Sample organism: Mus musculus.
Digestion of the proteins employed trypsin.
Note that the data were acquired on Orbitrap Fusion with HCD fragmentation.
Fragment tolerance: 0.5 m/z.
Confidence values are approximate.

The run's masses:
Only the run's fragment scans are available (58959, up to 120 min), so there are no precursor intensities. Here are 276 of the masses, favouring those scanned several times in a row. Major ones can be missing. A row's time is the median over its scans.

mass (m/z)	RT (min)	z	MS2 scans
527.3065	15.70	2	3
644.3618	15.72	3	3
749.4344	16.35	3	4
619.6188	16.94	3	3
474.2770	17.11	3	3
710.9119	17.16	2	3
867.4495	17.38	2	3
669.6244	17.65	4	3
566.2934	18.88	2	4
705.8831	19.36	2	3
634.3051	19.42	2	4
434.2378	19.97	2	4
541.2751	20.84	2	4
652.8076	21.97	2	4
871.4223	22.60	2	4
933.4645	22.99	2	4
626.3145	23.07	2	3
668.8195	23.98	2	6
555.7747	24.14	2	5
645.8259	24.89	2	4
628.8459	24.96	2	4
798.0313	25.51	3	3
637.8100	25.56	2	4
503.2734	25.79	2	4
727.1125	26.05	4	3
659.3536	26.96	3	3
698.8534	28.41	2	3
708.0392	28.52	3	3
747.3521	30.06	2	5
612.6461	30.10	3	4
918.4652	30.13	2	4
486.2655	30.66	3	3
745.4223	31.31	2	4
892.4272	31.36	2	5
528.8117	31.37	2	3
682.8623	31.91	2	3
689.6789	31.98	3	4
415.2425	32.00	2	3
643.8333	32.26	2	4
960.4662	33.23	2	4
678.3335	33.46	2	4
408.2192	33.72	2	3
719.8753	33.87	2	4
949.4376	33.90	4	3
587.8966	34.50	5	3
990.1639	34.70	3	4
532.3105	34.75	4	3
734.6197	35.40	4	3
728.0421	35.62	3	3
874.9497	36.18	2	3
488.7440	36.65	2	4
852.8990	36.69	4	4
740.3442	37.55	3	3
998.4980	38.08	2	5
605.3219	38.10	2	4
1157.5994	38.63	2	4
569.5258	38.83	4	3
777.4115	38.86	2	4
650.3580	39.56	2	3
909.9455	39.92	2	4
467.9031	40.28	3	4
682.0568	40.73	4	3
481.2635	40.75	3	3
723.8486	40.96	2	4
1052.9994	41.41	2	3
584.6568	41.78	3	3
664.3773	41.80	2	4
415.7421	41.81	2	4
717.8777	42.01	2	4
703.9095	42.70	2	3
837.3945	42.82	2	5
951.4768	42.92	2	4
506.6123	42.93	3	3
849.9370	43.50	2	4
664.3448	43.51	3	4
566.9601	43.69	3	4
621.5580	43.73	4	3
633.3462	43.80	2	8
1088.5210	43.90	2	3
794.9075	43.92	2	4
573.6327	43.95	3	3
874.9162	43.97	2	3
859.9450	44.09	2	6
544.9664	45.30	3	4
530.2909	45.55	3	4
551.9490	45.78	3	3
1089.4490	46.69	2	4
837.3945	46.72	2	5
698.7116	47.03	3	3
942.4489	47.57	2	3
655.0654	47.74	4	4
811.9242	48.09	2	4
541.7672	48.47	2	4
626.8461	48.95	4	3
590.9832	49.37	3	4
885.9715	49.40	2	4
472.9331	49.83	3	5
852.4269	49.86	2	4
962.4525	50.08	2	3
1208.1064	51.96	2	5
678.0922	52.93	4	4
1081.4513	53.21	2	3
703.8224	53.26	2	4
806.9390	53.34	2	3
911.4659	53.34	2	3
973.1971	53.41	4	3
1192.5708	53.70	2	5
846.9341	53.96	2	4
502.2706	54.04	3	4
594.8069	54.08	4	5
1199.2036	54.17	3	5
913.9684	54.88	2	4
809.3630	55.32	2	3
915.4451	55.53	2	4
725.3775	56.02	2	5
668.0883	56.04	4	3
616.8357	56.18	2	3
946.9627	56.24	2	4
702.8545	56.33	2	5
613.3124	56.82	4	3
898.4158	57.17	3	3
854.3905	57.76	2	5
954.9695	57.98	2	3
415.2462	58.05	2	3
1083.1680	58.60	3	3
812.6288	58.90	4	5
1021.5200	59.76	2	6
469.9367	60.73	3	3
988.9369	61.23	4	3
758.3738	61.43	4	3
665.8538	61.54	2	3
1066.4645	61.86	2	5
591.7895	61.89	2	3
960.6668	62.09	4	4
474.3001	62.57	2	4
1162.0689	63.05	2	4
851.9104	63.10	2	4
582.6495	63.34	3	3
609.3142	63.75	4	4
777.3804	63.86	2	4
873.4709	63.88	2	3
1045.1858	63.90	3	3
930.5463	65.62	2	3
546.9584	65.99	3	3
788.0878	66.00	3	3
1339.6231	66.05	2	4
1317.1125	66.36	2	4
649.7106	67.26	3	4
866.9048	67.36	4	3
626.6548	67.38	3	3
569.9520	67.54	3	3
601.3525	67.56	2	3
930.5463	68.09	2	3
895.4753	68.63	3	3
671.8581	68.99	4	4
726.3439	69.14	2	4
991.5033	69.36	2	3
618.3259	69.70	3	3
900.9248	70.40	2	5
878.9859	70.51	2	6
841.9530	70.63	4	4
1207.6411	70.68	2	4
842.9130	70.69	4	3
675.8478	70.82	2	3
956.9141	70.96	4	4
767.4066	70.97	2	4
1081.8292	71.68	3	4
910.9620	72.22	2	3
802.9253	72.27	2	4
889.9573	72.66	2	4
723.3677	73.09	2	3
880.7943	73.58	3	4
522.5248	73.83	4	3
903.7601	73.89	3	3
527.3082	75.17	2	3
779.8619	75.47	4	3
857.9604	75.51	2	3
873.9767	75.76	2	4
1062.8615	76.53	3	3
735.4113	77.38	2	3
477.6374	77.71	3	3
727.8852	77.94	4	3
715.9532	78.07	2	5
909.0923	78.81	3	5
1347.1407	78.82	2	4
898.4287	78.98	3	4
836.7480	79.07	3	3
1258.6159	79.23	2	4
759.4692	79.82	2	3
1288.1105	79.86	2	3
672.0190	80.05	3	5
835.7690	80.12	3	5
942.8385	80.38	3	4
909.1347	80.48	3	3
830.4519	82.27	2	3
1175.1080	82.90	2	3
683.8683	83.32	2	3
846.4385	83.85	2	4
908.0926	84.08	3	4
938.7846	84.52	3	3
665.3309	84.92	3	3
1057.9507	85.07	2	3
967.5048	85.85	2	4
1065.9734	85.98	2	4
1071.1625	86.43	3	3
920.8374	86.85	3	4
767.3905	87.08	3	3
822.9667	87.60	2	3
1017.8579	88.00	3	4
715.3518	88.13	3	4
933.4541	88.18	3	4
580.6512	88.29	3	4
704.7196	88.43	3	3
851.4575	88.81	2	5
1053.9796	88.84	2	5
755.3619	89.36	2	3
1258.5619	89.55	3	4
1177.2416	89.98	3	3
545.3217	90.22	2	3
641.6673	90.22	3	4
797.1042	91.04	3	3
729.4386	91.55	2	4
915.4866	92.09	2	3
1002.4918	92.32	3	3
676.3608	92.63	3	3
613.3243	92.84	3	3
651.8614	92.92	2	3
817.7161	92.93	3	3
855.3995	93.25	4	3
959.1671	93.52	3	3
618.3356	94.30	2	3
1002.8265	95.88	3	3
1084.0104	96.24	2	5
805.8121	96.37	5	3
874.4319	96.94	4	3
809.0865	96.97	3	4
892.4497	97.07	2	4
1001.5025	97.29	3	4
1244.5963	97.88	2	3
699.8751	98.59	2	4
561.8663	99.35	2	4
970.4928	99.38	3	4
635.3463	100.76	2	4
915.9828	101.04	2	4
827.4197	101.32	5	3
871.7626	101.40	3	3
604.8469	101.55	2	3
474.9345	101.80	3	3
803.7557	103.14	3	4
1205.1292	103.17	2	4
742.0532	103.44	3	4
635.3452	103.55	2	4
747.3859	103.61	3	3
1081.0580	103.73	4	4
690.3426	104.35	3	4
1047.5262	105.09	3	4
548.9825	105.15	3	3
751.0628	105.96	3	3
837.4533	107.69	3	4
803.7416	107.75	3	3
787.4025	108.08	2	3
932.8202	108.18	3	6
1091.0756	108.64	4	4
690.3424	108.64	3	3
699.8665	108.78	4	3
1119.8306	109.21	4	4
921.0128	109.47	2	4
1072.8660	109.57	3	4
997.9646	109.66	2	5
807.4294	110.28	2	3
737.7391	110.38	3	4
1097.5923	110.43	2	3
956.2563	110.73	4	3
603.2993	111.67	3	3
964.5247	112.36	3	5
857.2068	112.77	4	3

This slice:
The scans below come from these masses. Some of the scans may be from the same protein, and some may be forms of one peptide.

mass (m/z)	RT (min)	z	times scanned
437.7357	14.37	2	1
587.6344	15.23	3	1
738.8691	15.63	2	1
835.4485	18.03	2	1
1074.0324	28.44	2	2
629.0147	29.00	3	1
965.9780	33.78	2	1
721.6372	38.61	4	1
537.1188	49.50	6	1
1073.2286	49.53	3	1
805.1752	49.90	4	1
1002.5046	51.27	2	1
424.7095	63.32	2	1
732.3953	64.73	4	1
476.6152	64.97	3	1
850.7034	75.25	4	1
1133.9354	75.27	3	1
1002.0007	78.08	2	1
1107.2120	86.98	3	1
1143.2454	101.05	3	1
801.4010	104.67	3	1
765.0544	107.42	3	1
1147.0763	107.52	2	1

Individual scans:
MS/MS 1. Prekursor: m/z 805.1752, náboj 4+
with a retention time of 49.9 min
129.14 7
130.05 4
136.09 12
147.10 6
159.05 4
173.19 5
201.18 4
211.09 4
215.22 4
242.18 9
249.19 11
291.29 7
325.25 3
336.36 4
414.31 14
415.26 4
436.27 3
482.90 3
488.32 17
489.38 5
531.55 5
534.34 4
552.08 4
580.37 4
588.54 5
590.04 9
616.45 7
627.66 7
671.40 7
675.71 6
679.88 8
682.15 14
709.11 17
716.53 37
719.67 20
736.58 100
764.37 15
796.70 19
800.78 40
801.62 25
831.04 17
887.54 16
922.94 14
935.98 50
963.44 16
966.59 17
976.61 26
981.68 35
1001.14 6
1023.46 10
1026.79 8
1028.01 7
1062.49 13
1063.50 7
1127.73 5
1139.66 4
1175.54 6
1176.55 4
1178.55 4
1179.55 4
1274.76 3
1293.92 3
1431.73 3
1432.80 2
Likeliest peptide: YLHSLNIVHRDIKPENLLVYEHQDGSK
Estimated probability: 99%
From: Serine/threonine-protein kinase DCLK1 (Dclk1, Q9JLM8)
Peak labels:
* 129.14 = y1-H2O
* 136.09 = Imm-Y
* 147.10 = y1
* 242.18 = b4-H2O^2
* 249.19 = a2
* 291.29 = y3
* 336.36 = y6^2
* 414.31 = b3
* 415.26 = b3 iso1
* 534.34 = y5
* 588.54 = y10^2
* 671.40 = y6
* 682.15 = b17^3
* 719.67 = b18^3
* 800.78 = precursor-H2O^4
* 831.04 = y21^3
* 935.98 = y16^2 or y24^3
* 963.44 = y8
* 976.61 = b24^3
* 981.68 = y25^3
* 1062.49 = y9
* 1063.50 = y9 iso1
* 1139.66 = y19^2
* 1175.54 = y10
* 1176.55 = y10 iso1

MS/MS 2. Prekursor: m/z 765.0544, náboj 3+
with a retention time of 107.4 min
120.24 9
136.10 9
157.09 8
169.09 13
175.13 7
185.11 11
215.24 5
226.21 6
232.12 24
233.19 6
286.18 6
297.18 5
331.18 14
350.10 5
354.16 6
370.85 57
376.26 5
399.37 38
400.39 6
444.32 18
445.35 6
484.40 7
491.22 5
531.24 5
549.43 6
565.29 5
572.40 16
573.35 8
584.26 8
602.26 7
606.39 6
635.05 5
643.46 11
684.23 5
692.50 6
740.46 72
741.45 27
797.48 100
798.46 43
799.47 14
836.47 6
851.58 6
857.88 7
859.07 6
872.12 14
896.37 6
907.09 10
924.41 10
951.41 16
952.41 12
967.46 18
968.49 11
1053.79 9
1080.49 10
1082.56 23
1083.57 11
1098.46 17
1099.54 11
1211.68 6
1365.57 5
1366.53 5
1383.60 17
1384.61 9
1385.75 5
Likeliest peptide: LASDSQFSDFLDGLGPAQLVGR
Estimated probability: 99%
From: Regulating synaptic membrane exocytosis protein 2 (Rims2, Q9EQZ7)
Peak labels:
* 120.24 = Imm-F
* 175.13 = y1
* 185.11 = b2
* 232.12 = y2
* 331.18 = y3
* 370.85 = y7^2
* 399.37 = y8^2
* 444.32 = y4
* 445.35 = y4 iso1
* 484.40 = y10^2
* 572.40 = y5
* 584.26 = b6-H2O
* 602.26 = b6
* 606.39 = b11^2
* 643.46 = y6
* 692.50 = b13^2
* 740.46 = y7
* 741.45 = y7 iso1
* 797.48 = y8
* 798.46 = y8 iso1
* 836.47 = b8
* 951.41 = b9
* 952.41 = b9 iso1
* 967.46 = y10
* 968.49 = y10 iso1
* 1080.49 = b10-H2O
* 1082.56 = y11
* 1083.57 = y11 iso1
* 1098.46 = b10
* 1099.54 = b10 iso1
* 1211.68 = b11
* 1365.57 = b13-H2O
* 1366.53 = b13-NH3
* 1383.60 = b13
* 1384.61 = b13 iso1

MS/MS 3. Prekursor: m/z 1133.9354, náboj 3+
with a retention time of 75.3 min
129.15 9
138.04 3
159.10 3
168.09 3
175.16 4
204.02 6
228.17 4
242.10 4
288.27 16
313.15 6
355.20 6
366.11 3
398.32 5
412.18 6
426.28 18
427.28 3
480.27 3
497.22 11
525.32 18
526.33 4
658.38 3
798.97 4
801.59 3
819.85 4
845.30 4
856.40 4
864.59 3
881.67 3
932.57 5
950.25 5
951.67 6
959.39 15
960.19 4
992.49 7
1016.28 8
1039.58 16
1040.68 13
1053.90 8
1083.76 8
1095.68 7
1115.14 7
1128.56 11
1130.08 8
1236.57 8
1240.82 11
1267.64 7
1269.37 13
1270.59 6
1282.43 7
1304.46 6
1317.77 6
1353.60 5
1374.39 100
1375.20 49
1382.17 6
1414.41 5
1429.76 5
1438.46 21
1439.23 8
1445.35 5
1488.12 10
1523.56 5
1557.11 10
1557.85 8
Likeliest peptide: GALLAVKPLGPTAAFSASQIPSEREDVQYDLR
Estimated probability: 90%
From: Phosphatidylinositol 4-phosphate 5-kinase type-1 gamma (Pip5k1c, O70161)
Peak labels:
* 129.15 = b2
* 175.16 = y1
* 242.10 = b3
* 288.27 = y2
* 355.20 = b4
* 398.32 = a5
* 426.28 = b5
* 427.28 = b5 iso1
* 525.32 = b6
* 526.33 = b6 iso1
* 959.39 = y26^3
* 1039.58 = b22^2
* 1115.14 = y31^3
* 1240.82 = y22^2
* 1269.37 = y23^2
* 1374.39 = y25^2
* 1438.46 = y26^2
* 1488.12 = y27^2
* 1523.56 = y28^2
* 1557.11 = b30^2

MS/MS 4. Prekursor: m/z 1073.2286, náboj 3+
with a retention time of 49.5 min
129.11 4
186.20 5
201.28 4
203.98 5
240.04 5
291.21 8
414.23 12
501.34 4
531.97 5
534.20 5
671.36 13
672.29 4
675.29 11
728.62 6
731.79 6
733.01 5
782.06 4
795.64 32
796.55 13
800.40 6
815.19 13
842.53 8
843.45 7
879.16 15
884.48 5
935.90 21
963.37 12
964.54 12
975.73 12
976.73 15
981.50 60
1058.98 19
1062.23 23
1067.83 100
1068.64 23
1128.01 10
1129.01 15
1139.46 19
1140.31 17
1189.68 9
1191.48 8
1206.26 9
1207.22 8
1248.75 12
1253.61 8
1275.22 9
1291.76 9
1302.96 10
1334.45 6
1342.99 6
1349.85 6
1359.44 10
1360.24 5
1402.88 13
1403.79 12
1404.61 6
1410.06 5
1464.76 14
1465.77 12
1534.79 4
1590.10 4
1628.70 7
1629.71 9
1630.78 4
The same neutral mass as scan 1, at another charge and at about the same time. Shared peaks include scan 1's b3, b24^3, y3, y5, y6, y8, y19^2 and y25^3.
Likeliest peptide: YLHSLNIVHRDIKPENLLVYEHQDGSK
Estimated probability: 99%
From: Serine/threonine-protein kinase DCLK1 (Dclk1, Q9JLM8)
Peak labels:
* 129.11 = y1-H2O
* 291.21 = y3
* 414.23 = b3
* 501.34 = b4
* 531.97 = y9^2
* 534.20 = y5
* 671.36 = y6
* 672.29 = y6 iso1
* 675.29 = b11^2
* 728.62 = b6
* 795.64 = b13^2
* 800.40 = y7
* 815.19 = y14^2
* 879.16 = y15^2
* 935.90 = y16^2 or y24^3
* 963.37 = y8
* 976.73 = b24^3
* 981.50 = y25^3
* 1062.23 = y18-H2O^2 or y9
* 1128.01 = b19^2
* 1139.46 = y19^2
* 1302.96 = y22^2
* 1342.99 = b22^2
* 1359.44 = y23^2
* 1402.88 = y24^2 or y12
* 1464.76 = b24^2
* 1590.10 = b13
* 1628.70 = y14

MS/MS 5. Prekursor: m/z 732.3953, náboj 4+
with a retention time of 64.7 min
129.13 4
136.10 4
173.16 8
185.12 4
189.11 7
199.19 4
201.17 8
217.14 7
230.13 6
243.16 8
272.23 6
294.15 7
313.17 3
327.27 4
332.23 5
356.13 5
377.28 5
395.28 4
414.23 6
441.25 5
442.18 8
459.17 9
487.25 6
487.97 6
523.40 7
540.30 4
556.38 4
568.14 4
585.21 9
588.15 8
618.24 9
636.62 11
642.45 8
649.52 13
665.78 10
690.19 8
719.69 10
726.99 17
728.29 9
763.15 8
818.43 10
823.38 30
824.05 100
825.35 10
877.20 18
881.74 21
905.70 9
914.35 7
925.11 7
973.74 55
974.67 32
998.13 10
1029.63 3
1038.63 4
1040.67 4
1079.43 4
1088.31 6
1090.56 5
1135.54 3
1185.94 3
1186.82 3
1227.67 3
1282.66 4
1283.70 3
Likeliest peptide: SENGAPPVTQPSPLNPLHGQIPHILGQK
Estimated probability: 90%
From: Isoform 4 of SH2B adapter protein 1 (Sh2b1, Q91ZM2-4)
Peak labels:
* 189.11 = a2
* 217.14 = b2
* 313.17 = b3-H2O
* 332.23 = y3
* 441.25 = b5-H2O
* 442.18 = b5-NH3
* 459.17 = b5
* 556.38 = b6
* 588.15 = y16^3
* 649.52 = y18^3
* 719.69 = y13^2
* 728.29 = precursor-H2O^4
* 825.35 = a9
* 881.74 = y16^2
* 905.70 = y8
* 925.11 = y17^2
* 973.74 = y18^2
* 1088.31 = y20^2
* 1090.56 = y10
* 1227.67 = y11

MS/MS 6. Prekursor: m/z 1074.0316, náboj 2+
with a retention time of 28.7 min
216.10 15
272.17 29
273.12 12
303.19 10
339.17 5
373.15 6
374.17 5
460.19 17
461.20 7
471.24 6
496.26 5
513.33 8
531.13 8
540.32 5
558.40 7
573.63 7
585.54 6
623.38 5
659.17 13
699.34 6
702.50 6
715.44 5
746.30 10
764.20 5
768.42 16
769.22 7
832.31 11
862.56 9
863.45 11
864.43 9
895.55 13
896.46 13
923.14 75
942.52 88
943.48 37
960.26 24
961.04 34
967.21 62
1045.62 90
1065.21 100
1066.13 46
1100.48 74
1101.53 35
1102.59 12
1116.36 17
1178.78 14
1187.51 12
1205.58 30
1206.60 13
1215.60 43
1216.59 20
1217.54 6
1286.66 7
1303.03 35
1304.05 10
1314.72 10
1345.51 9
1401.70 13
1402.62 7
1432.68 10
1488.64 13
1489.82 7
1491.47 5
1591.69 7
Likeliest peptide: SKSPASTSSVN[Deamidated]GTPGSQLSTPR
Estimated probability: 95%
From: Serine/threonine-protein kinase DCLK1 (Dclk1, Q9JLM8)
Peak labels:
* 216.10 = b2
* 272.17 = y2
* 303.19 = b3
* 373.15 = y3
* 460.19 = y4
* 461.20 = y4 iso1
* 471.24 = b5
* 540.32 = b6-H2O
* 558.40 = b6
* 746.30 = b8
* 923.14 = y19^2
* 942.52 = y9
* 943.48 = y9 iso1
* 1065.21 = precursor-H2O^2
* 1100.48 = y11
* 1101.53 = y11 iso1
* 1187.51 = b13-H2O
* 1205.58 = b13
* 1206.60 = b13 iso1
* 1215.60 = y12
* 1216.59 = y12 iso1
* 1314.72 = y13
* 1401.70 = y14
* 1402.62 = y14 iso1
* 1488.64 = y15
* 1489.82 = y15 iso1

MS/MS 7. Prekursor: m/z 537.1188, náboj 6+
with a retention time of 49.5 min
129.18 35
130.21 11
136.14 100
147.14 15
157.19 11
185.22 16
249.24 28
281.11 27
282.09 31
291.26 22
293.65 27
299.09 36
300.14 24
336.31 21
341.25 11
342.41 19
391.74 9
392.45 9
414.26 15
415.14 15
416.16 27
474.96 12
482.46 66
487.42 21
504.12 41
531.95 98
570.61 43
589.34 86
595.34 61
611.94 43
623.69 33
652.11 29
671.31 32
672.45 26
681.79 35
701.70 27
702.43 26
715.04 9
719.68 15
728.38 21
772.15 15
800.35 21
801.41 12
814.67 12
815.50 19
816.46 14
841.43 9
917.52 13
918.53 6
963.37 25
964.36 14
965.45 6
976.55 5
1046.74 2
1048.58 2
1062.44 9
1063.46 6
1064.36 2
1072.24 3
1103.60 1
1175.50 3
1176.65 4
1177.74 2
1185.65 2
Same neutral mass as scan 1, at another charge and at about the same time. Shared peaks include that scan's b24^3, y1, y3, y6, y6^2, y8, y9 and y10.
Likeliest peptide: YLHSLNIVHRDIKPENLLVYEHQDGSK
Estimated probability: 99%
From: Serine/threonine-protein kinase DCLK1 (Dclk1, Q9JLM8)
Peak labels:
* 129.18 = y1-H2O
* 136.14 = Imm-Y
* 147.14 = y1
* 249.24 = a2
* 291.26 = y3
* 336.31 = y6^2
* 414.26 = b3
* 482.46 = y8^2
* 531.95 = y9^2
* 671.31 = y6
* 681.79 = b17^3
* 719.68 = b18^3
* 728.38 = b6
* 800.35 = y7
* 801.41 = y7 iso1
* 841.43 = b7
* 963.37 = y8
* 964.36 = y8 iso1
* 976.55 = b24^3
* 1062.44 = y9
* 1063.46 = y9 iso1
* 1175.50 = y10

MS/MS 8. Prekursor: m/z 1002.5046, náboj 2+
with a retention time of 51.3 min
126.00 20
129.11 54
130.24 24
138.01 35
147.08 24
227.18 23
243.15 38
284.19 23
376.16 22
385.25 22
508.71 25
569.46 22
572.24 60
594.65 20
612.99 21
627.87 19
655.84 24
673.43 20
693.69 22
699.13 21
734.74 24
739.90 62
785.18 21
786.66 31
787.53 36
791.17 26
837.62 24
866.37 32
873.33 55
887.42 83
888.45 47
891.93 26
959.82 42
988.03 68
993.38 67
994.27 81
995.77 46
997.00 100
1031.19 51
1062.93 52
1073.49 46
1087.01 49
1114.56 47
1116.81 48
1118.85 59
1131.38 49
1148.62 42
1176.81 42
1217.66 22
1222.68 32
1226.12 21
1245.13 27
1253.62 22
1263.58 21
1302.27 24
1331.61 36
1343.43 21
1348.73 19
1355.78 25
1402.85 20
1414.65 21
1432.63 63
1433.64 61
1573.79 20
Likeliest peptide: SREGPEAEFQSLTPSQIK
Estimated probability: 90%
From: Uncharacterized protein C1orf198 homolog (Q8C3W1)
Peak labels:
* 129.11 = y1-H2O
* 147.08 = y1
* 227.18 = b2-NH3
* 572.24 = y5
* 673.43 = y6
* 873.33 = y8
* 993.38 = precursor-H2O^2
* 1131.38 = b10
* 1148.62 = y10
* 1331.61 = b12
* 1348.73 = y12
* 1414.65 = b13-H2O
* 1432.63 = b13
* 1433.64 = b13 iso1

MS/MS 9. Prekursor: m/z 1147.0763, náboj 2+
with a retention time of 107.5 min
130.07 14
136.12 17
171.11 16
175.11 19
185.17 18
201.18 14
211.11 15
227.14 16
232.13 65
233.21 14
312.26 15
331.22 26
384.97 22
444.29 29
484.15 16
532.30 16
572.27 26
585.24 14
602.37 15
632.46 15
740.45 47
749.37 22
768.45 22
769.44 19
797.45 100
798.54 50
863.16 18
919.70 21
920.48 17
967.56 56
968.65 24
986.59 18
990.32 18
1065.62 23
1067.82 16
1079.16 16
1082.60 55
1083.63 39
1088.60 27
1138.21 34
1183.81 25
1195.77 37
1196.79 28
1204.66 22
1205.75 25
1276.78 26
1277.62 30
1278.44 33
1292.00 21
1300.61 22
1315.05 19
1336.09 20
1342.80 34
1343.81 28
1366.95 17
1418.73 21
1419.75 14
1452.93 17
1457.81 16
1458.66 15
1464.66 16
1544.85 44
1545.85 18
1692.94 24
Same neutral mass as scan 2, in a different charge state and at about the same time. Recurring here: that scan's y2, y3, y4, y5, y7, y8, y10 and y11.
Likeliest peptide: LASDSQFSDFLDGLGPAQLVGR
Estimated probability: 99%
From: Regulating synaptic membrane exocytosis protein 2 (Rims2, Q9EQZ7)
Peak labels:
* 175.11 = y1
* 185.17 = b2
* 232.13 = y2
* 331.22 = y3
* 444.29 = y4
* 572.27 = y5
* 585.24 = b6-NH3
* 602.37 = b6
* 740.45 = y7
* 749.37 = b7
* 797.45 = y8
* 798.54 = y8 iso1
* 967.56 = y10
* 968.65 = y10 iso1
* 1065.62 = y11-NH3
* 1082.60 = y11
* 1083.63 = y11 iso1
* 1138.21 = precursor-H2O^2
* 1195.77 = y12
* 1196.79 = y12 iso1
* 1342.80 = y13
* 1343.81 = y13 iso1
* 1457.81 = y14
* 1458.66 = y14 iso1
* 1544.85 = y15
* 1545.85 = y15 iso1

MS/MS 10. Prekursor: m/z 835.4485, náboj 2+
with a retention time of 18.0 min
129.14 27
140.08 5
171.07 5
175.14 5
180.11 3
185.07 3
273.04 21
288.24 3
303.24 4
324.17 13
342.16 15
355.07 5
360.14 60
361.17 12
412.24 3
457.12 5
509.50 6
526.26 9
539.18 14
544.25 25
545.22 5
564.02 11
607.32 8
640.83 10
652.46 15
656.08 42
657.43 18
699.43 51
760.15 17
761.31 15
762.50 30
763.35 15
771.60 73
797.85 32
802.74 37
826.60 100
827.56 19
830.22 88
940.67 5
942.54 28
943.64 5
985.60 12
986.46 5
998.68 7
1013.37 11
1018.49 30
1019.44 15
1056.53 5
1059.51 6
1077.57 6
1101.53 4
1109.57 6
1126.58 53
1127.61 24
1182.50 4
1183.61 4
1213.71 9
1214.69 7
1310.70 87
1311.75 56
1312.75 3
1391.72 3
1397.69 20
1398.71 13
Likeliest peptide: SGKSPSPSPTSPGSLRK
Estimated probability: 99%
From: Serine/threonine-protein kinase DCLK1 (Dclk1, Q9JLM8)
Peak labels:
* 129.14 = y1-H2O
* 273.04 = b3
* 303.24 = y2
* 342.16 = b4-H2O
* 360.14 = b4
* 361.17 = b4 iso1
* 457.12 = b5
* 526.26 = b6-H2O
* 544.25 = b6
* 545.22 = b6 iso1
* 564.02 = y11^2
* 607.32 = y12^2
* 656.08 = y13^2
* 657.43 = y6
* 699.43 = y14^2
* 762.50 = b16^2
* 826.60 = precursor-H2O^2
* 942.54 = y9
* 943.64 = y9 iso1
* 1013.37 = b11
* 1109.57 = y11-NH3
* 1126.58 = y11
* 1127.61 = y11 iso1
* 1213.71 = y12
* 1214.69 = y12 iso1
* 1310.70 = y13
* 1311.75 = y13 iso1
* 1397.69 = y14
* 1398.71 = y14 iso1

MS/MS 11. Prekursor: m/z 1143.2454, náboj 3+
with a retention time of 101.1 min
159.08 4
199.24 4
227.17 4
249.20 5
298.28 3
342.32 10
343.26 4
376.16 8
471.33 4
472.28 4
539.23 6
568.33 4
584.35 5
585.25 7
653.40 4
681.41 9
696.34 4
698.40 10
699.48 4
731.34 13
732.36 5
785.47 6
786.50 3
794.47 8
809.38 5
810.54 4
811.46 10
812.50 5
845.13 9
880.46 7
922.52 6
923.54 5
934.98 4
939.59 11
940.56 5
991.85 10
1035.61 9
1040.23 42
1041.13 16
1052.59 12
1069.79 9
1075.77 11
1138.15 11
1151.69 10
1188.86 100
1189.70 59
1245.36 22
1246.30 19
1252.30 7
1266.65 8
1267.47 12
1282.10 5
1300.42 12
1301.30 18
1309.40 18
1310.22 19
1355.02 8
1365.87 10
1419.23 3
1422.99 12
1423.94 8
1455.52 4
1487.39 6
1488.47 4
Likeliest peptide: LLDLENIQIPEAPPPVPKEPSSYDFVYHYG
Estimated probability: 99%
From: Engulfment and cell motility protein 2 (Elmo2, Q8BHL5)
Peak labels:
* 199.24 = a2
* 227.17 = b2
* 342.32 = b3
* 376.16 = y3
* 539.23 = y4
* 584.35 = b5
* 681.41 = b6-NH3
* 698.40 = b6
* 699.48 = b6 iso1
* 785.47 = y6
* 786.50 = y6 iso1
* 794.47 = b7-NH3
* 811.46 = b7
* 812.50 = b7 iso1
* 845.13 = y14^2
* 922.52 = b8-NH3
* 939.59 = b8
* 940.56 = b8 iso1
* 991.85 = y26^3 or y17^2
* 1035.61 = b9-NH3
* 1040.23 = y18^2
* 1052.59 = b9
* 1075.77 = y19^2
* 1188.86 = y21^2
* 1245.36 = y22^2
* 1309.40 = y23^2
* 1365.87 = y24^2
* 1422.99 = y25^2
* 1487.39 = y26^2

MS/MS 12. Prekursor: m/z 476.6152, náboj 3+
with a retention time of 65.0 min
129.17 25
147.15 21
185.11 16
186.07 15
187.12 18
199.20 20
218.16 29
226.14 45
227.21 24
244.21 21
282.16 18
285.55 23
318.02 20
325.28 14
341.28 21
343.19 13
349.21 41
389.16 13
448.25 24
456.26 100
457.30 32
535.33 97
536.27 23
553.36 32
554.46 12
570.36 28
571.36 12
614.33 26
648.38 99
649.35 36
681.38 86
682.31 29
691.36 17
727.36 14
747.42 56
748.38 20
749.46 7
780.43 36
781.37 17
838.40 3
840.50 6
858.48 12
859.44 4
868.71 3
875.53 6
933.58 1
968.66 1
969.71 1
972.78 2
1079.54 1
Likeliest peptide: KDVLPQVLSVMAK
Estimated probability: 99%
From: PNMA family member 8B (Pnma8b, G3X9N3)
Peak labels:
* 129.17 = y1-H2O
* 147.15 = y1
* 218.16 = y2
* 226.14 = b2-H2O
* 244.21 = b2
* 341.28 = b6^2
* 343.19 = b3
* 349.21 = y3
* 448.25 = y4
* 456.26 = b4
* 457.30 = b4 iso1
* 535.33 = y5
* 553.36 = b5
* 554.46 = b5 iso1
* 648.38 = y6
* 649.35 = y6 iso1
* 681.38 = b6
* 682.31 = b6 iso1
* 747.42 = y7
* 748.38 = y7 iso1
* 780.43 = b7
* 781.37 = b7 iso1
* 858.48 = y8-NH3
* 859.44 = y8-NH3 iso1
* 875.53 = y8
* 1079.54 = b10

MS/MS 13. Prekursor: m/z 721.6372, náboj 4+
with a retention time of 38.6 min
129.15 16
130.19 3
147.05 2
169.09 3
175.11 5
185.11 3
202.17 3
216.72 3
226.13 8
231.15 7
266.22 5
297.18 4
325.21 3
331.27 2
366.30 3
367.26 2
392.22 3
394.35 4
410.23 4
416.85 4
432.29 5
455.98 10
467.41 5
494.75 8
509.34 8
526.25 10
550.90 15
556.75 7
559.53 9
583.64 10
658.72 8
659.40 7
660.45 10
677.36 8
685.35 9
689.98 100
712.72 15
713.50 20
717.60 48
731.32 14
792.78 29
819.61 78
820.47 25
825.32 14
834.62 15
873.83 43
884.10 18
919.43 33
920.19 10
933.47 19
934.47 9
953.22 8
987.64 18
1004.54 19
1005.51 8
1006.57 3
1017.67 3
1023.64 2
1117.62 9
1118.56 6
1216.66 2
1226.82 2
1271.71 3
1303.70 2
Likeliest peptide: KHFNTGPKPSSTAAGVSVIATTALDKER
Estimated probability: 99%
From: Serine/threonine-protein kinase DCLK1 (Dclk1, Q9JLM8)
Peak labels:
* 175.11 = y1
* 216.72 = y3^2
* 266.22 = b2
* 366.30 = y6^2
* 416.85 = y7^2
* 432.29 = y3
* 455.98 = b8^2
* 467.41 = y8^2
* 509.34 = b4-H2O
* 559.53 = y10^2
* 660.45 = y5
* 677.36 = b13^2
* 685.35 = b6
* 731.32 = y6
* 825.32 = b17-H2O^2
* 834.62 = b17^2
* 873.83 = y26^3
* 884.10 = b18^2
* 919.43 = y27^3
* 933.47 = y8
* 934.47 = y8 iso1
* 987.64 = y20^2
* 1004.54 = y9
* 1005.51 = y9 iso1
* 1017.67 = b21-H2O^2
* 1117.62 = y10
* 1118.56 = y10 iso1
* 1216.66 = y11
* 1226.82 = b25^2
* 1303.70 = y12

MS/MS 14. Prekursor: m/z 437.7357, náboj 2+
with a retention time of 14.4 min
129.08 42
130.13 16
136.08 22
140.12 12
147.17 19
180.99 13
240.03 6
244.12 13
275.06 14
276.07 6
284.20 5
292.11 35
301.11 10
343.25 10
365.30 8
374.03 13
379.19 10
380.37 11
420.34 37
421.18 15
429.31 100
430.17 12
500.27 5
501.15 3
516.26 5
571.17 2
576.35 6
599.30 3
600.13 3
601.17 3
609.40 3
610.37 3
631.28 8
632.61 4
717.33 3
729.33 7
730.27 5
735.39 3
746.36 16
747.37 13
Likeliest peptide: DKDLQQK
Estimated probability: 35%
Not ruled out: ENSVAVQK 30%
Peak labels (first sequence):
* 129.08 = y1-H2O
* 147.17 = y1
* 244.12 = b2
* 275.06 = y2
* 380.37 = y6^2
* 516.26 = y4
* 600.13 = b5
* 631.28 = y5

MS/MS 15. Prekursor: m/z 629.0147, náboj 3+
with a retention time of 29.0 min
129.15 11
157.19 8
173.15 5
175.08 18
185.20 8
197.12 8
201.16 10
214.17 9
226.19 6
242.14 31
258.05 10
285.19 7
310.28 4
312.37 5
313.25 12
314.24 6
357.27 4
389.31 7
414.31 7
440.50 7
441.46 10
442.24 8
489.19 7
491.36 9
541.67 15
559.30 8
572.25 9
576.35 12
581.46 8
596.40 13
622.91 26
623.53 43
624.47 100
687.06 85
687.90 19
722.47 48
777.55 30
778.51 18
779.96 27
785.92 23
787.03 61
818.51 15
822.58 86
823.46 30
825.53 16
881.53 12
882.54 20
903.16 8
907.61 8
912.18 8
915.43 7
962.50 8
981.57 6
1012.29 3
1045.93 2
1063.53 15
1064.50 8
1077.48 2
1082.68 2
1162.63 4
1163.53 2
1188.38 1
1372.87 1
Likeliest peptide: AGLAEAPLVTGQPGPGHGKK
Estimated probability: 99%
From: Phosphatidylinositol 4-phosphate 5-kinase type-1 gamma (Pip5k1c, O70161)
Peak labels:
* 129.15 = b2
* 214.17 = a3
* 242.14 = b3
* 285.19 = a4
* 312.37 = y6^2
* 313.25 = b4
* 389.31 = y8^2
* 414.31 = a5
* 622.91 = b14-H2O^2
* 623.53 = y6
* 687.06 = y14^2
* 722.47 = y15^2
* 777.55 = y8 or b17^2
* 787.03 = y16^2
* 822.58 = b9 or y17^2
* 907.61 = y19^2
* 1063.53 = y11
* 1064.50 = y11 iso1
* 1162.63 = y12
* 1163.53 = y12 iso1
* 1372.87 = y14

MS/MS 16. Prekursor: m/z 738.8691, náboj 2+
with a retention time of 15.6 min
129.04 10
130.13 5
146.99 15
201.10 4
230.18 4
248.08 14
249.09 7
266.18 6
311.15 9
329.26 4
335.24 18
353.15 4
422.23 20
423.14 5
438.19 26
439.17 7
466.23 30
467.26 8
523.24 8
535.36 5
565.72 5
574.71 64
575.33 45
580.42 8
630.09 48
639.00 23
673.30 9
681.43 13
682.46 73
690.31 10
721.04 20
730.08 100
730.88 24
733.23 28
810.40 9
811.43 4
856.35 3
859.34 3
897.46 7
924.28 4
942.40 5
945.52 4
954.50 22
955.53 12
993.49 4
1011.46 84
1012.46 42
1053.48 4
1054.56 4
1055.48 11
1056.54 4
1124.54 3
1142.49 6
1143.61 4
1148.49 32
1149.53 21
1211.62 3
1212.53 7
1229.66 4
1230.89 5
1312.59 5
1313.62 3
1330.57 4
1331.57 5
Likeliest peptide: ISQHGGSSTSLSSTK
Estimated probability: 99%
From: Serine/threonine-protein kinase DCLK1 (Dclk1, Q9JLM8)
Peak labels:
* 129.04 = y1-H2O
* 146.99 = y1
* 201.10 = b2
* 230.18 = y2-H2O
* 248.08 = y2
* 311.15 = b3-H2O
* 329.26 = b3
* 335.24 = y3
* 353.15 = y7-H2O^2
* 422.23 = y4
* 423.14 = y4 iso1
* 438.19 = a4
* 466.23 = b4
* 467.26 = b4 iso1
* 523.24 = b5
* 535.36 = y5
* 565.72 = y12-H2O^2
* 574.71 = y12^2
* 639.00 = y13^2
* 673.30 = y14-H2O^2
* 682.46 = y14^2
* 730.08 = precursor-H2O^2
* 810.40 = y8
* 811.43 = y8 iso1
* 897.46 = y9
* 942.40 = b10
* 954.50 = y10
* 955.53 = y10 iso1
* 993.49 = y11-H2O
* 1011.46 = y11
* 1012.46 = y11 iso1
* 1055.48 = b11
* 1056.54 = b11 iso1
* 1124.54 = b12-H2O
* 1142.49 = b12
* 1143.61 = b12 iso1
* 1148.49 = y12
* 1149.53 = y12 iso1
* 1211.62 = b13-H2O
* 1212.53 = b13-NH3
* 1229.66 = b13
* 1312.59 = b14-H2O
* 1330.57 = b14

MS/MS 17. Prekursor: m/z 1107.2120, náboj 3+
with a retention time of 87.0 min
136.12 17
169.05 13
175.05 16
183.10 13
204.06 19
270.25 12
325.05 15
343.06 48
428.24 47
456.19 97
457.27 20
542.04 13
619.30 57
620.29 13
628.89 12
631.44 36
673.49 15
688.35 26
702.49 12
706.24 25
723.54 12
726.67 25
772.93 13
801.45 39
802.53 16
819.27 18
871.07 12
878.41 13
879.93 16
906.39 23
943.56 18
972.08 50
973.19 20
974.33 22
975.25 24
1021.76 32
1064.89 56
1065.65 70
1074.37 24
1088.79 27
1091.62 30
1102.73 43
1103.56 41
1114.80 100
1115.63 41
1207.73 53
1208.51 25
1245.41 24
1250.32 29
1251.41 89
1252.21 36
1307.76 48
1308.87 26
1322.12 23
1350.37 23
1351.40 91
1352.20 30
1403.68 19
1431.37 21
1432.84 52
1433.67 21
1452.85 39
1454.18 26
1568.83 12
Likeliest peptide: [Gln->pyro-Glu]-QSSGLYSLSSVVSVTSSSQPVTCNVAHPATNTK
Estimated probability: 90%
Peak labels:
* 136.12 = Imm-Y
* 325.05 = b4-H2O
* 343.06 = b4
* 456.19 = b5
* 457.27 = b5 iso1
* 619.30 = b6
* 620.29 = b6 iso1
* 628.89 = y12^2
* 631.44 = y6
* 688.35 = b7-H2O
* 706.24 = b7
* 801.45 = b8-H2O
* 802.53 = b8-H2O iso1
* 819.27 = b8
* 878.41 = y17^2 or a9
* 906.39 = b9
* 972.08 = y19^2
* 1021.76 = y20^2
* 1064.89 = y21^2
* 1114.80 = y22^2
* 1207.73 = y24^2
* 1251.41 = y25^2
* 1307.76 = y26^2
* 1351.40 = y27^2
* 1432.84 = y28^2
* 1452.85 = y14

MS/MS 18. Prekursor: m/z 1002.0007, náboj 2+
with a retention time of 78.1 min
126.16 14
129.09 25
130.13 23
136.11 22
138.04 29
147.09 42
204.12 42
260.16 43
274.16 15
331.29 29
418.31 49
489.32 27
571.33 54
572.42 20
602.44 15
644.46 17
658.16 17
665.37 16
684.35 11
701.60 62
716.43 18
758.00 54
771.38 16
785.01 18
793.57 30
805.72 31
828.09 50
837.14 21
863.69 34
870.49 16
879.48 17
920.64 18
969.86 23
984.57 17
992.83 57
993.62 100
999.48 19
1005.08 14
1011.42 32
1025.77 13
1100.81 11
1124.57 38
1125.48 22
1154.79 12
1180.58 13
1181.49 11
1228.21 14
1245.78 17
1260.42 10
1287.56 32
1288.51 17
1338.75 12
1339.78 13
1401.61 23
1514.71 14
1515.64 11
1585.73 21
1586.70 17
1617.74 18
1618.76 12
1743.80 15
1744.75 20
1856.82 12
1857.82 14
Likeliest peptide: YTERDASGMLYNLASAIK
Estimated probability: 99%
From: Serine/threonine-protein kinase DCLK1 (Dclk1, Q9JLM8)
Peak labels:
* 129.09 = y1-H2O
* 147.09 = y1
* 260.16 = y2
* 331.29 = y3
* 418.31 = y4
* 489.32 = y5
* 602.44 = y6
* 644.46 = b11^2
* 665.37 = b5
* 701.60 = b12^2
* 716.43 = y7
* 758.00 = b13^2
* 793.57 = b14^2
* 805.72 = y15^2
* 837.14 = b15^2
* 879.48 = y8
* 920.64 = y17^2
* 992.83 = precursor-H2O^2
* 1011.42 = b9
* 1124.57 = b10
* 1125.48 = b10 iso1
* 1180.58 = y11
* 1181.49 = y11 iso1
* 1287.56 = b11
* 1288.51 = b11 iso1
* 1338.75 = y13
* 1339.78 = y13 iso1
* 1401.61 = b12
* 1514.71 = b13
* 1515.64 = b13 iso1
* 1585.73 = b14
* 1586.70 = b14 iso1
* 1743.80 = b16
* 1744.75 = b16 iso1
* 1856.82 = b17
* 1857.82 = b17 iso1

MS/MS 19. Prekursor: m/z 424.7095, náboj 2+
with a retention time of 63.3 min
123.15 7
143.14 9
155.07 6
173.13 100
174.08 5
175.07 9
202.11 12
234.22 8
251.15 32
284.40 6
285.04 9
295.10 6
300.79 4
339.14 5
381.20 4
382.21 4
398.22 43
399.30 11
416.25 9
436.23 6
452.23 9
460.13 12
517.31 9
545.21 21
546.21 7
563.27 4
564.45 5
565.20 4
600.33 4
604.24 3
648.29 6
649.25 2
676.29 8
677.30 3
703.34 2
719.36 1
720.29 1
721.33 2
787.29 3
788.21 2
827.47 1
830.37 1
Likeliest peptide: DGAGMIQR at M+1
Estimated probability: 75%
Peak labels:
* 155.07 = b2-H2O
* 173.13 = b2
* 175.07 = y1
* 285.04 = y2-H2O
* 398.22 = y3-H2O
* 399.30 = y3-H2O iso1
* 416.25 = y3
* 517.31 = a6
* 545.21 = b6
* 546.21 = b6 iso1
* 604.24 = y5

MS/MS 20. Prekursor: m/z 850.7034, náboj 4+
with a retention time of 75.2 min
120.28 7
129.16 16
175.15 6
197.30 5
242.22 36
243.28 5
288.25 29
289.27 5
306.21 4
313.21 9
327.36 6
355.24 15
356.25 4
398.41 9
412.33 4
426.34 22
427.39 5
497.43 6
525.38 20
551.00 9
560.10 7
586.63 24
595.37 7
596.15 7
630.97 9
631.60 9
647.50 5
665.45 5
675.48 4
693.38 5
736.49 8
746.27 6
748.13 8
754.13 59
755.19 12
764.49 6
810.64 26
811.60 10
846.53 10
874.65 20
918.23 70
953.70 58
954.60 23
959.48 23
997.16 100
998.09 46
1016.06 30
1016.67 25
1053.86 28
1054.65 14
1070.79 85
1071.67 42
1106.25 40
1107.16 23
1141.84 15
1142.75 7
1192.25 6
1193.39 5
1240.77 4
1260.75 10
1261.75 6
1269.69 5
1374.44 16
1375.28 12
Same neutral mass as scan 3, at another charge and at about the same time. Recurring here: that scan's b4, b5, b6, y1, y2, y22^2, y25^2 and y26^3.
Likeliest peptide: GALLAVKPLGPTAAFSASQIPSEREDVQYDLR
Estimated probability: 99%
From: Phosphatidylinositol 4-phosphate 5-kinase type-1 gamma (Pip5k1c, O70161)
Peak labels:
* 129.16 = b2
* 175.15 = y1
* 242.22 = b3
* 288.25 = y2
* 355.24 = b4
* 356.25 = b4 iso1
* 398.41 = a5
* 426.34 = b5
* 427.39 = b5 iso1
* 497.43 = a6
* 525.38 = b6
* 560.10 = b12^2
* 595.37 = b13^2
* 630.97 = b14^2
* 748.13 = b16^2
* 754.13 = y12^2
* 810.64 = y13^2
* 874.65 = y14^2
* 918.23 = y15^2
* 953.70 = y16^2
* 959.48 = y26^3
* 997.16 = y17^2
* 1016.06 = y28^3
* 1053.86 = y29^3
* 1070.79 = y18^2
* 1106.25 = y19^2
* 1141.84 = y20^2
* 1192.25 = y21^2
* 1240.77 = y22^2
* 1260.75 = b14
* 1261.75 = b14 iso1
* 1374.44 = y25^2

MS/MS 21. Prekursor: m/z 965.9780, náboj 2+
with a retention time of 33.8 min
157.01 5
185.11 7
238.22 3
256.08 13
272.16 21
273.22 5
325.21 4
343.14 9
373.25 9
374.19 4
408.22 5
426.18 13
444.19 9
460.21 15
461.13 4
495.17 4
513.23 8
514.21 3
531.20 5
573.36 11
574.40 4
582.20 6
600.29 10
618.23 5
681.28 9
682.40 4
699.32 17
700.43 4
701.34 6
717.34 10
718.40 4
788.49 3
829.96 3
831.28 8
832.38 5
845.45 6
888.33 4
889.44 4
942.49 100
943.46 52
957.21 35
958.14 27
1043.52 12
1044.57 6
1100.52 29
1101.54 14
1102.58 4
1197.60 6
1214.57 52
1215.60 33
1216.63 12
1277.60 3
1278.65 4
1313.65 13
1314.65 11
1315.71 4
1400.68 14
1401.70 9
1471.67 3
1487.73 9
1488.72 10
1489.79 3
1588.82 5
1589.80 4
Relative to scan 6, this peptide measures about 216.11 Da lighter. Recurring here: scan 6's y2, y3, y4, y9 and y11.
Likeliest peptide: SPASTSSVNGTPGSQLSTPR
Estimated probability: 99%
From: Serine/threonine-protein kinase DCLK1 (Dclk1, Q9JLM8)
Peak labels:
* 185.11 = b2
* 238.22 = b3-H2O
* 256.08 = b3
* 272.16 = y2
* 325.21 = b4-H2O
* 343.14 = b4
* 373.25 = y3
* 426.18 = b5-H2O
* 444.19 = b5
* 460.21 = y4
* 461.13 = y4 iso1
* 513.23 = b6-H2O
* 531.20 = b6
* 573.36 = y5
* 574.40 = y5 iso1
* 600.29 = b7-H2O
* 618.23 = b7
* 699.32 = b8-H2O
* 700.43 = b8-H2O iso1
* 701.34 = y6
* 717.34 = b8
* 718.40 = b8 iso1
* 788.49 = y7
* 831.28 = b9
* 832.38 = b9 iso1
* 845.45 = y8
* 888.33 = b10
* 942.49 = y9
* 943.46 = y9 iso1
* 957.21 = precursor-H2O^2
* 1043.52 = y10
* 1044.57 = y10 iso1
* 1100.52 = y11
* 1101.54 = y11 iso1
* 1197.60 = y12-NH3
* 1214.57 = y12
* 1215.60 = y12 iso1
* 1313.65 = y13
* 1314.65 = y13 iso1
* 1400.68 = y14
* 1401.70 = y14 iso1
* 1471.67 = b16
* 1487.73 = y15
* 1488.72 = y15 iso1
* 1588.82 = y16
* 1589.80 = y16 iso1

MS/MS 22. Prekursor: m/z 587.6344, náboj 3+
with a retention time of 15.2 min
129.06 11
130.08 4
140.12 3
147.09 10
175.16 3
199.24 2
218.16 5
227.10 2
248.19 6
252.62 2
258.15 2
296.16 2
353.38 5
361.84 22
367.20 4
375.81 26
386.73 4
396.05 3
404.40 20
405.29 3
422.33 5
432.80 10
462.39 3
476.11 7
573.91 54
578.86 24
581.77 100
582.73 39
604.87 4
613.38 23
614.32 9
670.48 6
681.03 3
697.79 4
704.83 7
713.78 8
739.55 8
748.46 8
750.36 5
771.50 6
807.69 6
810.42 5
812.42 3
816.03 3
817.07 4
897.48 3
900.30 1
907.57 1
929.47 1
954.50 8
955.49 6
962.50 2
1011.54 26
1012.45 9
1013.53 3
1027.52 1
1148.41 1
Relative to scan 16, this peptide measures about 284.16 Da heavier. Recurring here: scan 16's y1, y2, y4, y8, y9, y10 and y11. Shifted by that mass: that scan's b3 to 613.38 (b5 here), b4 to 750.36 (b6 here).
Likeliest peptide: QRISQHGGSSTSLSSTK
Estimated probability: 98%
From: Serine/threonine-protein kinase DCLK1 (Dclk1, Q9JLM8)
Peak labels:
* 129.06 = y1-H2O
* 147.09 = y1
* 248.19 = y2
* 375.81 = b6^2
* 404.40 = b7^2
* 422.33 = y4
* 432.80 = b8^2
* 581.77 = precursor-H2O^3
* 604.87 = b12-H2O^2
* 613.38 = b5
* 614.32 = b5 iso1
* 670.48 = b13^2
* 704.83 = b14-H2O^2
* 748.46 = b15-H2O^2
* 750.36 = b6
* 810.42 = y8
* 817.07 = y16^2
* 897.48 = y9
* 954.50 = y10
* 955.49 = y10 iso1
* 1011.54 = y11
* 1012.45 = y11 iso1

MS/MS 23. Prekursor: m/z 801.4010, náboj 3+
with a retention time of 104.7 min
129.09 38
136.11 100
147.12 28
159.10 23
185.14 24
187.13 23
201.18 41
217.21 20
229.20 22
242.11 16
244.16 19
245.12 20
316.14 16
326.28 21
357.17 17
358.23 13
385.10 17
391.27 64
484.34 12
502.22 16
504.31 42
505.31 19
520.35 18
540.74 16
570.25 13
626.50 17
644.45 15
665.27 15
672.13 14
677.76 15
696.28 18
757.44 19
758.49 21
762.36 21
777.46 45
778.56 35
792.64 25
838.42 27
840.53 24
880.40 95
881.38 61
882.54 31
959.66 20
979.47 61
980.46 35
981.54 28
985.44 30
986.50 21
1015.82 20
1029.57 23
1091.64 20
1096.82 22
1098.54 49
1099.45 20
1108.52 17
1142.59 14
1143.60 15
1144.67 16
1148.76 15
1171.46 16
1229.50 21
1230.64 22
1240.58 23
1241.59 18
Likeliest peptide: ISSLDQLVEGESYVCGSIEPFK at M+2
Estimated probability: 90%
From: Serine/threonine-protein kinase DCLK1 (Dclk1, Q9JLM8)
Peak labels:
* 129.09 = y1-H2O
* 136.11 = Imm-Y
* 147.12 = y1
* 201.18 = b2
* 391.27 = y3
* 520.35 = y4
* 644.45 = b6
* 757.44 = b7
* 777.46 = y7
* 838.42 = b8-H2O
* 880.40 = y8
* 881.38 = y8 iso1
* 979.47 = y9
* 980.46 = y9 iso1
* 985.44 = b9
* 986.50 = b9 iso1
* 1091.64 = y20-H2O^2
* 1142.59 = y10
* 1171.46 = b11
* 1229.50 = y11
* 1240.58 = b12-H2O
* 1241.59 = b12-H2O iso1

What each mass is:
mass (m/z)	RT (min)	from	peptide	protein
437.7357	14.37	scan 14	DKDLQQK (only a guess)	-
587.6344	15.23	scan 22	QRISQHGGSSTSLSSTK	Dclk1
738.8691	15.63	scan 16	ISQHGGSSTSLSSTK	Dclk1
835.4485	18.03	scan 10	SGKSPSPSPTSPGSLRK	Dclk1
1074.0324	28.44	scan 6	SKSPASTSSVN[Deamidated]GTPGSQLSTPR	Dclk1
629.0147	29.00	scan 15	AGLAEAPLVTGQPGPGHGKK	Pip5k1c
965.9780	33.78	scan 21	SPASTSSVNGTPGSQLSTPR	Dclk1
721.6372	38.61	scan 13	KHFNTGPKPSSTAAGVSVIATTALDKER	Dclk1
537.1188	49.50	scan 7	YLHSLNIVHRDIKPENLLVYEHQDGSK	Dclk1
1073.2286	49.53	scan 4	YLHSLNIVHRDIKPENLLVYEHQDGSK	Dclk1
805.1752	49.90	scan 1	YLHSLNIVHRDIKPENLLVYEHQDGSK	Dclk1
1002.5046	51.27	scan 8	SREGPEAEFQSLTPSQIK	Uncharacterized protein C1orf198 homolog (Q8C3W1)
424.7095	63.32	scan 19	DGAGMIQR at M+1 (uncertain)	-
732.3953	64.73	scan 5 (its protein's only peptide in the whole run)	SENGAPPVTQPSPLNPLHGQIPHILGQK	Sh2b1 (rests on one peptide)
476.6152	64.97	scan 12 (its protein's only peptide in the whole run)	KDVLPQVLSVMAK	Pnma8b (rests on one peptide)
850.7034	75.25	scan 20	GALLAVKPLGPTAAFSASQIPSEREDVQYDLR	Pip5k1c
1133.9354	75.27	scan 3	GALLAVKPLGPTAAFSASQIPSEREDVQYDLR	Pip5k1c
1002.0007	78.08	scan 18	YTERDASGMLYNLASAIK	Dclk1
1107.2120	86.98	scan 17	[Gln->pyro-Glu]-QSSGLYSLSSVVSVTSSSQPVTCNVAHPATNTK	-
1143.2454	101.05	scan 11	LLDLENIQIPEAPPPVPKEPSSYDFVYHYG	Elmo2
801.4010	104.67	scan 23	ISSLDQLVEGESYVCGSIEPFK at M+2	Dclk1
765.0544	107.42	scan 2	LASDSQFSDFLDGLGPAQLVGR	Rims2
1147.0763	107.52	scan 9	LASDSQFSDFLDGLGPAQLVGR	Rims2

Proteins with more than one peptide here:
- Scans 1, 4, 6, 7, 10, 13, 16, 18, 21, 22 and 23: 9 peptides of Serine/threonine-protein kinase DCLK1 (Dclk1, Q9JLM8). These scans cover residues 117-138, 305-360, 499-543 and 683-710 of its 756 residues.
- Scans 3, 15 and 20: 2 peptides of Phosphatidylinositol 4-phosphate 5-kinase type-1 gamma (Pip5k1c, O70161). These scans cover residues 38-57 and 460-491 of its 661 residues.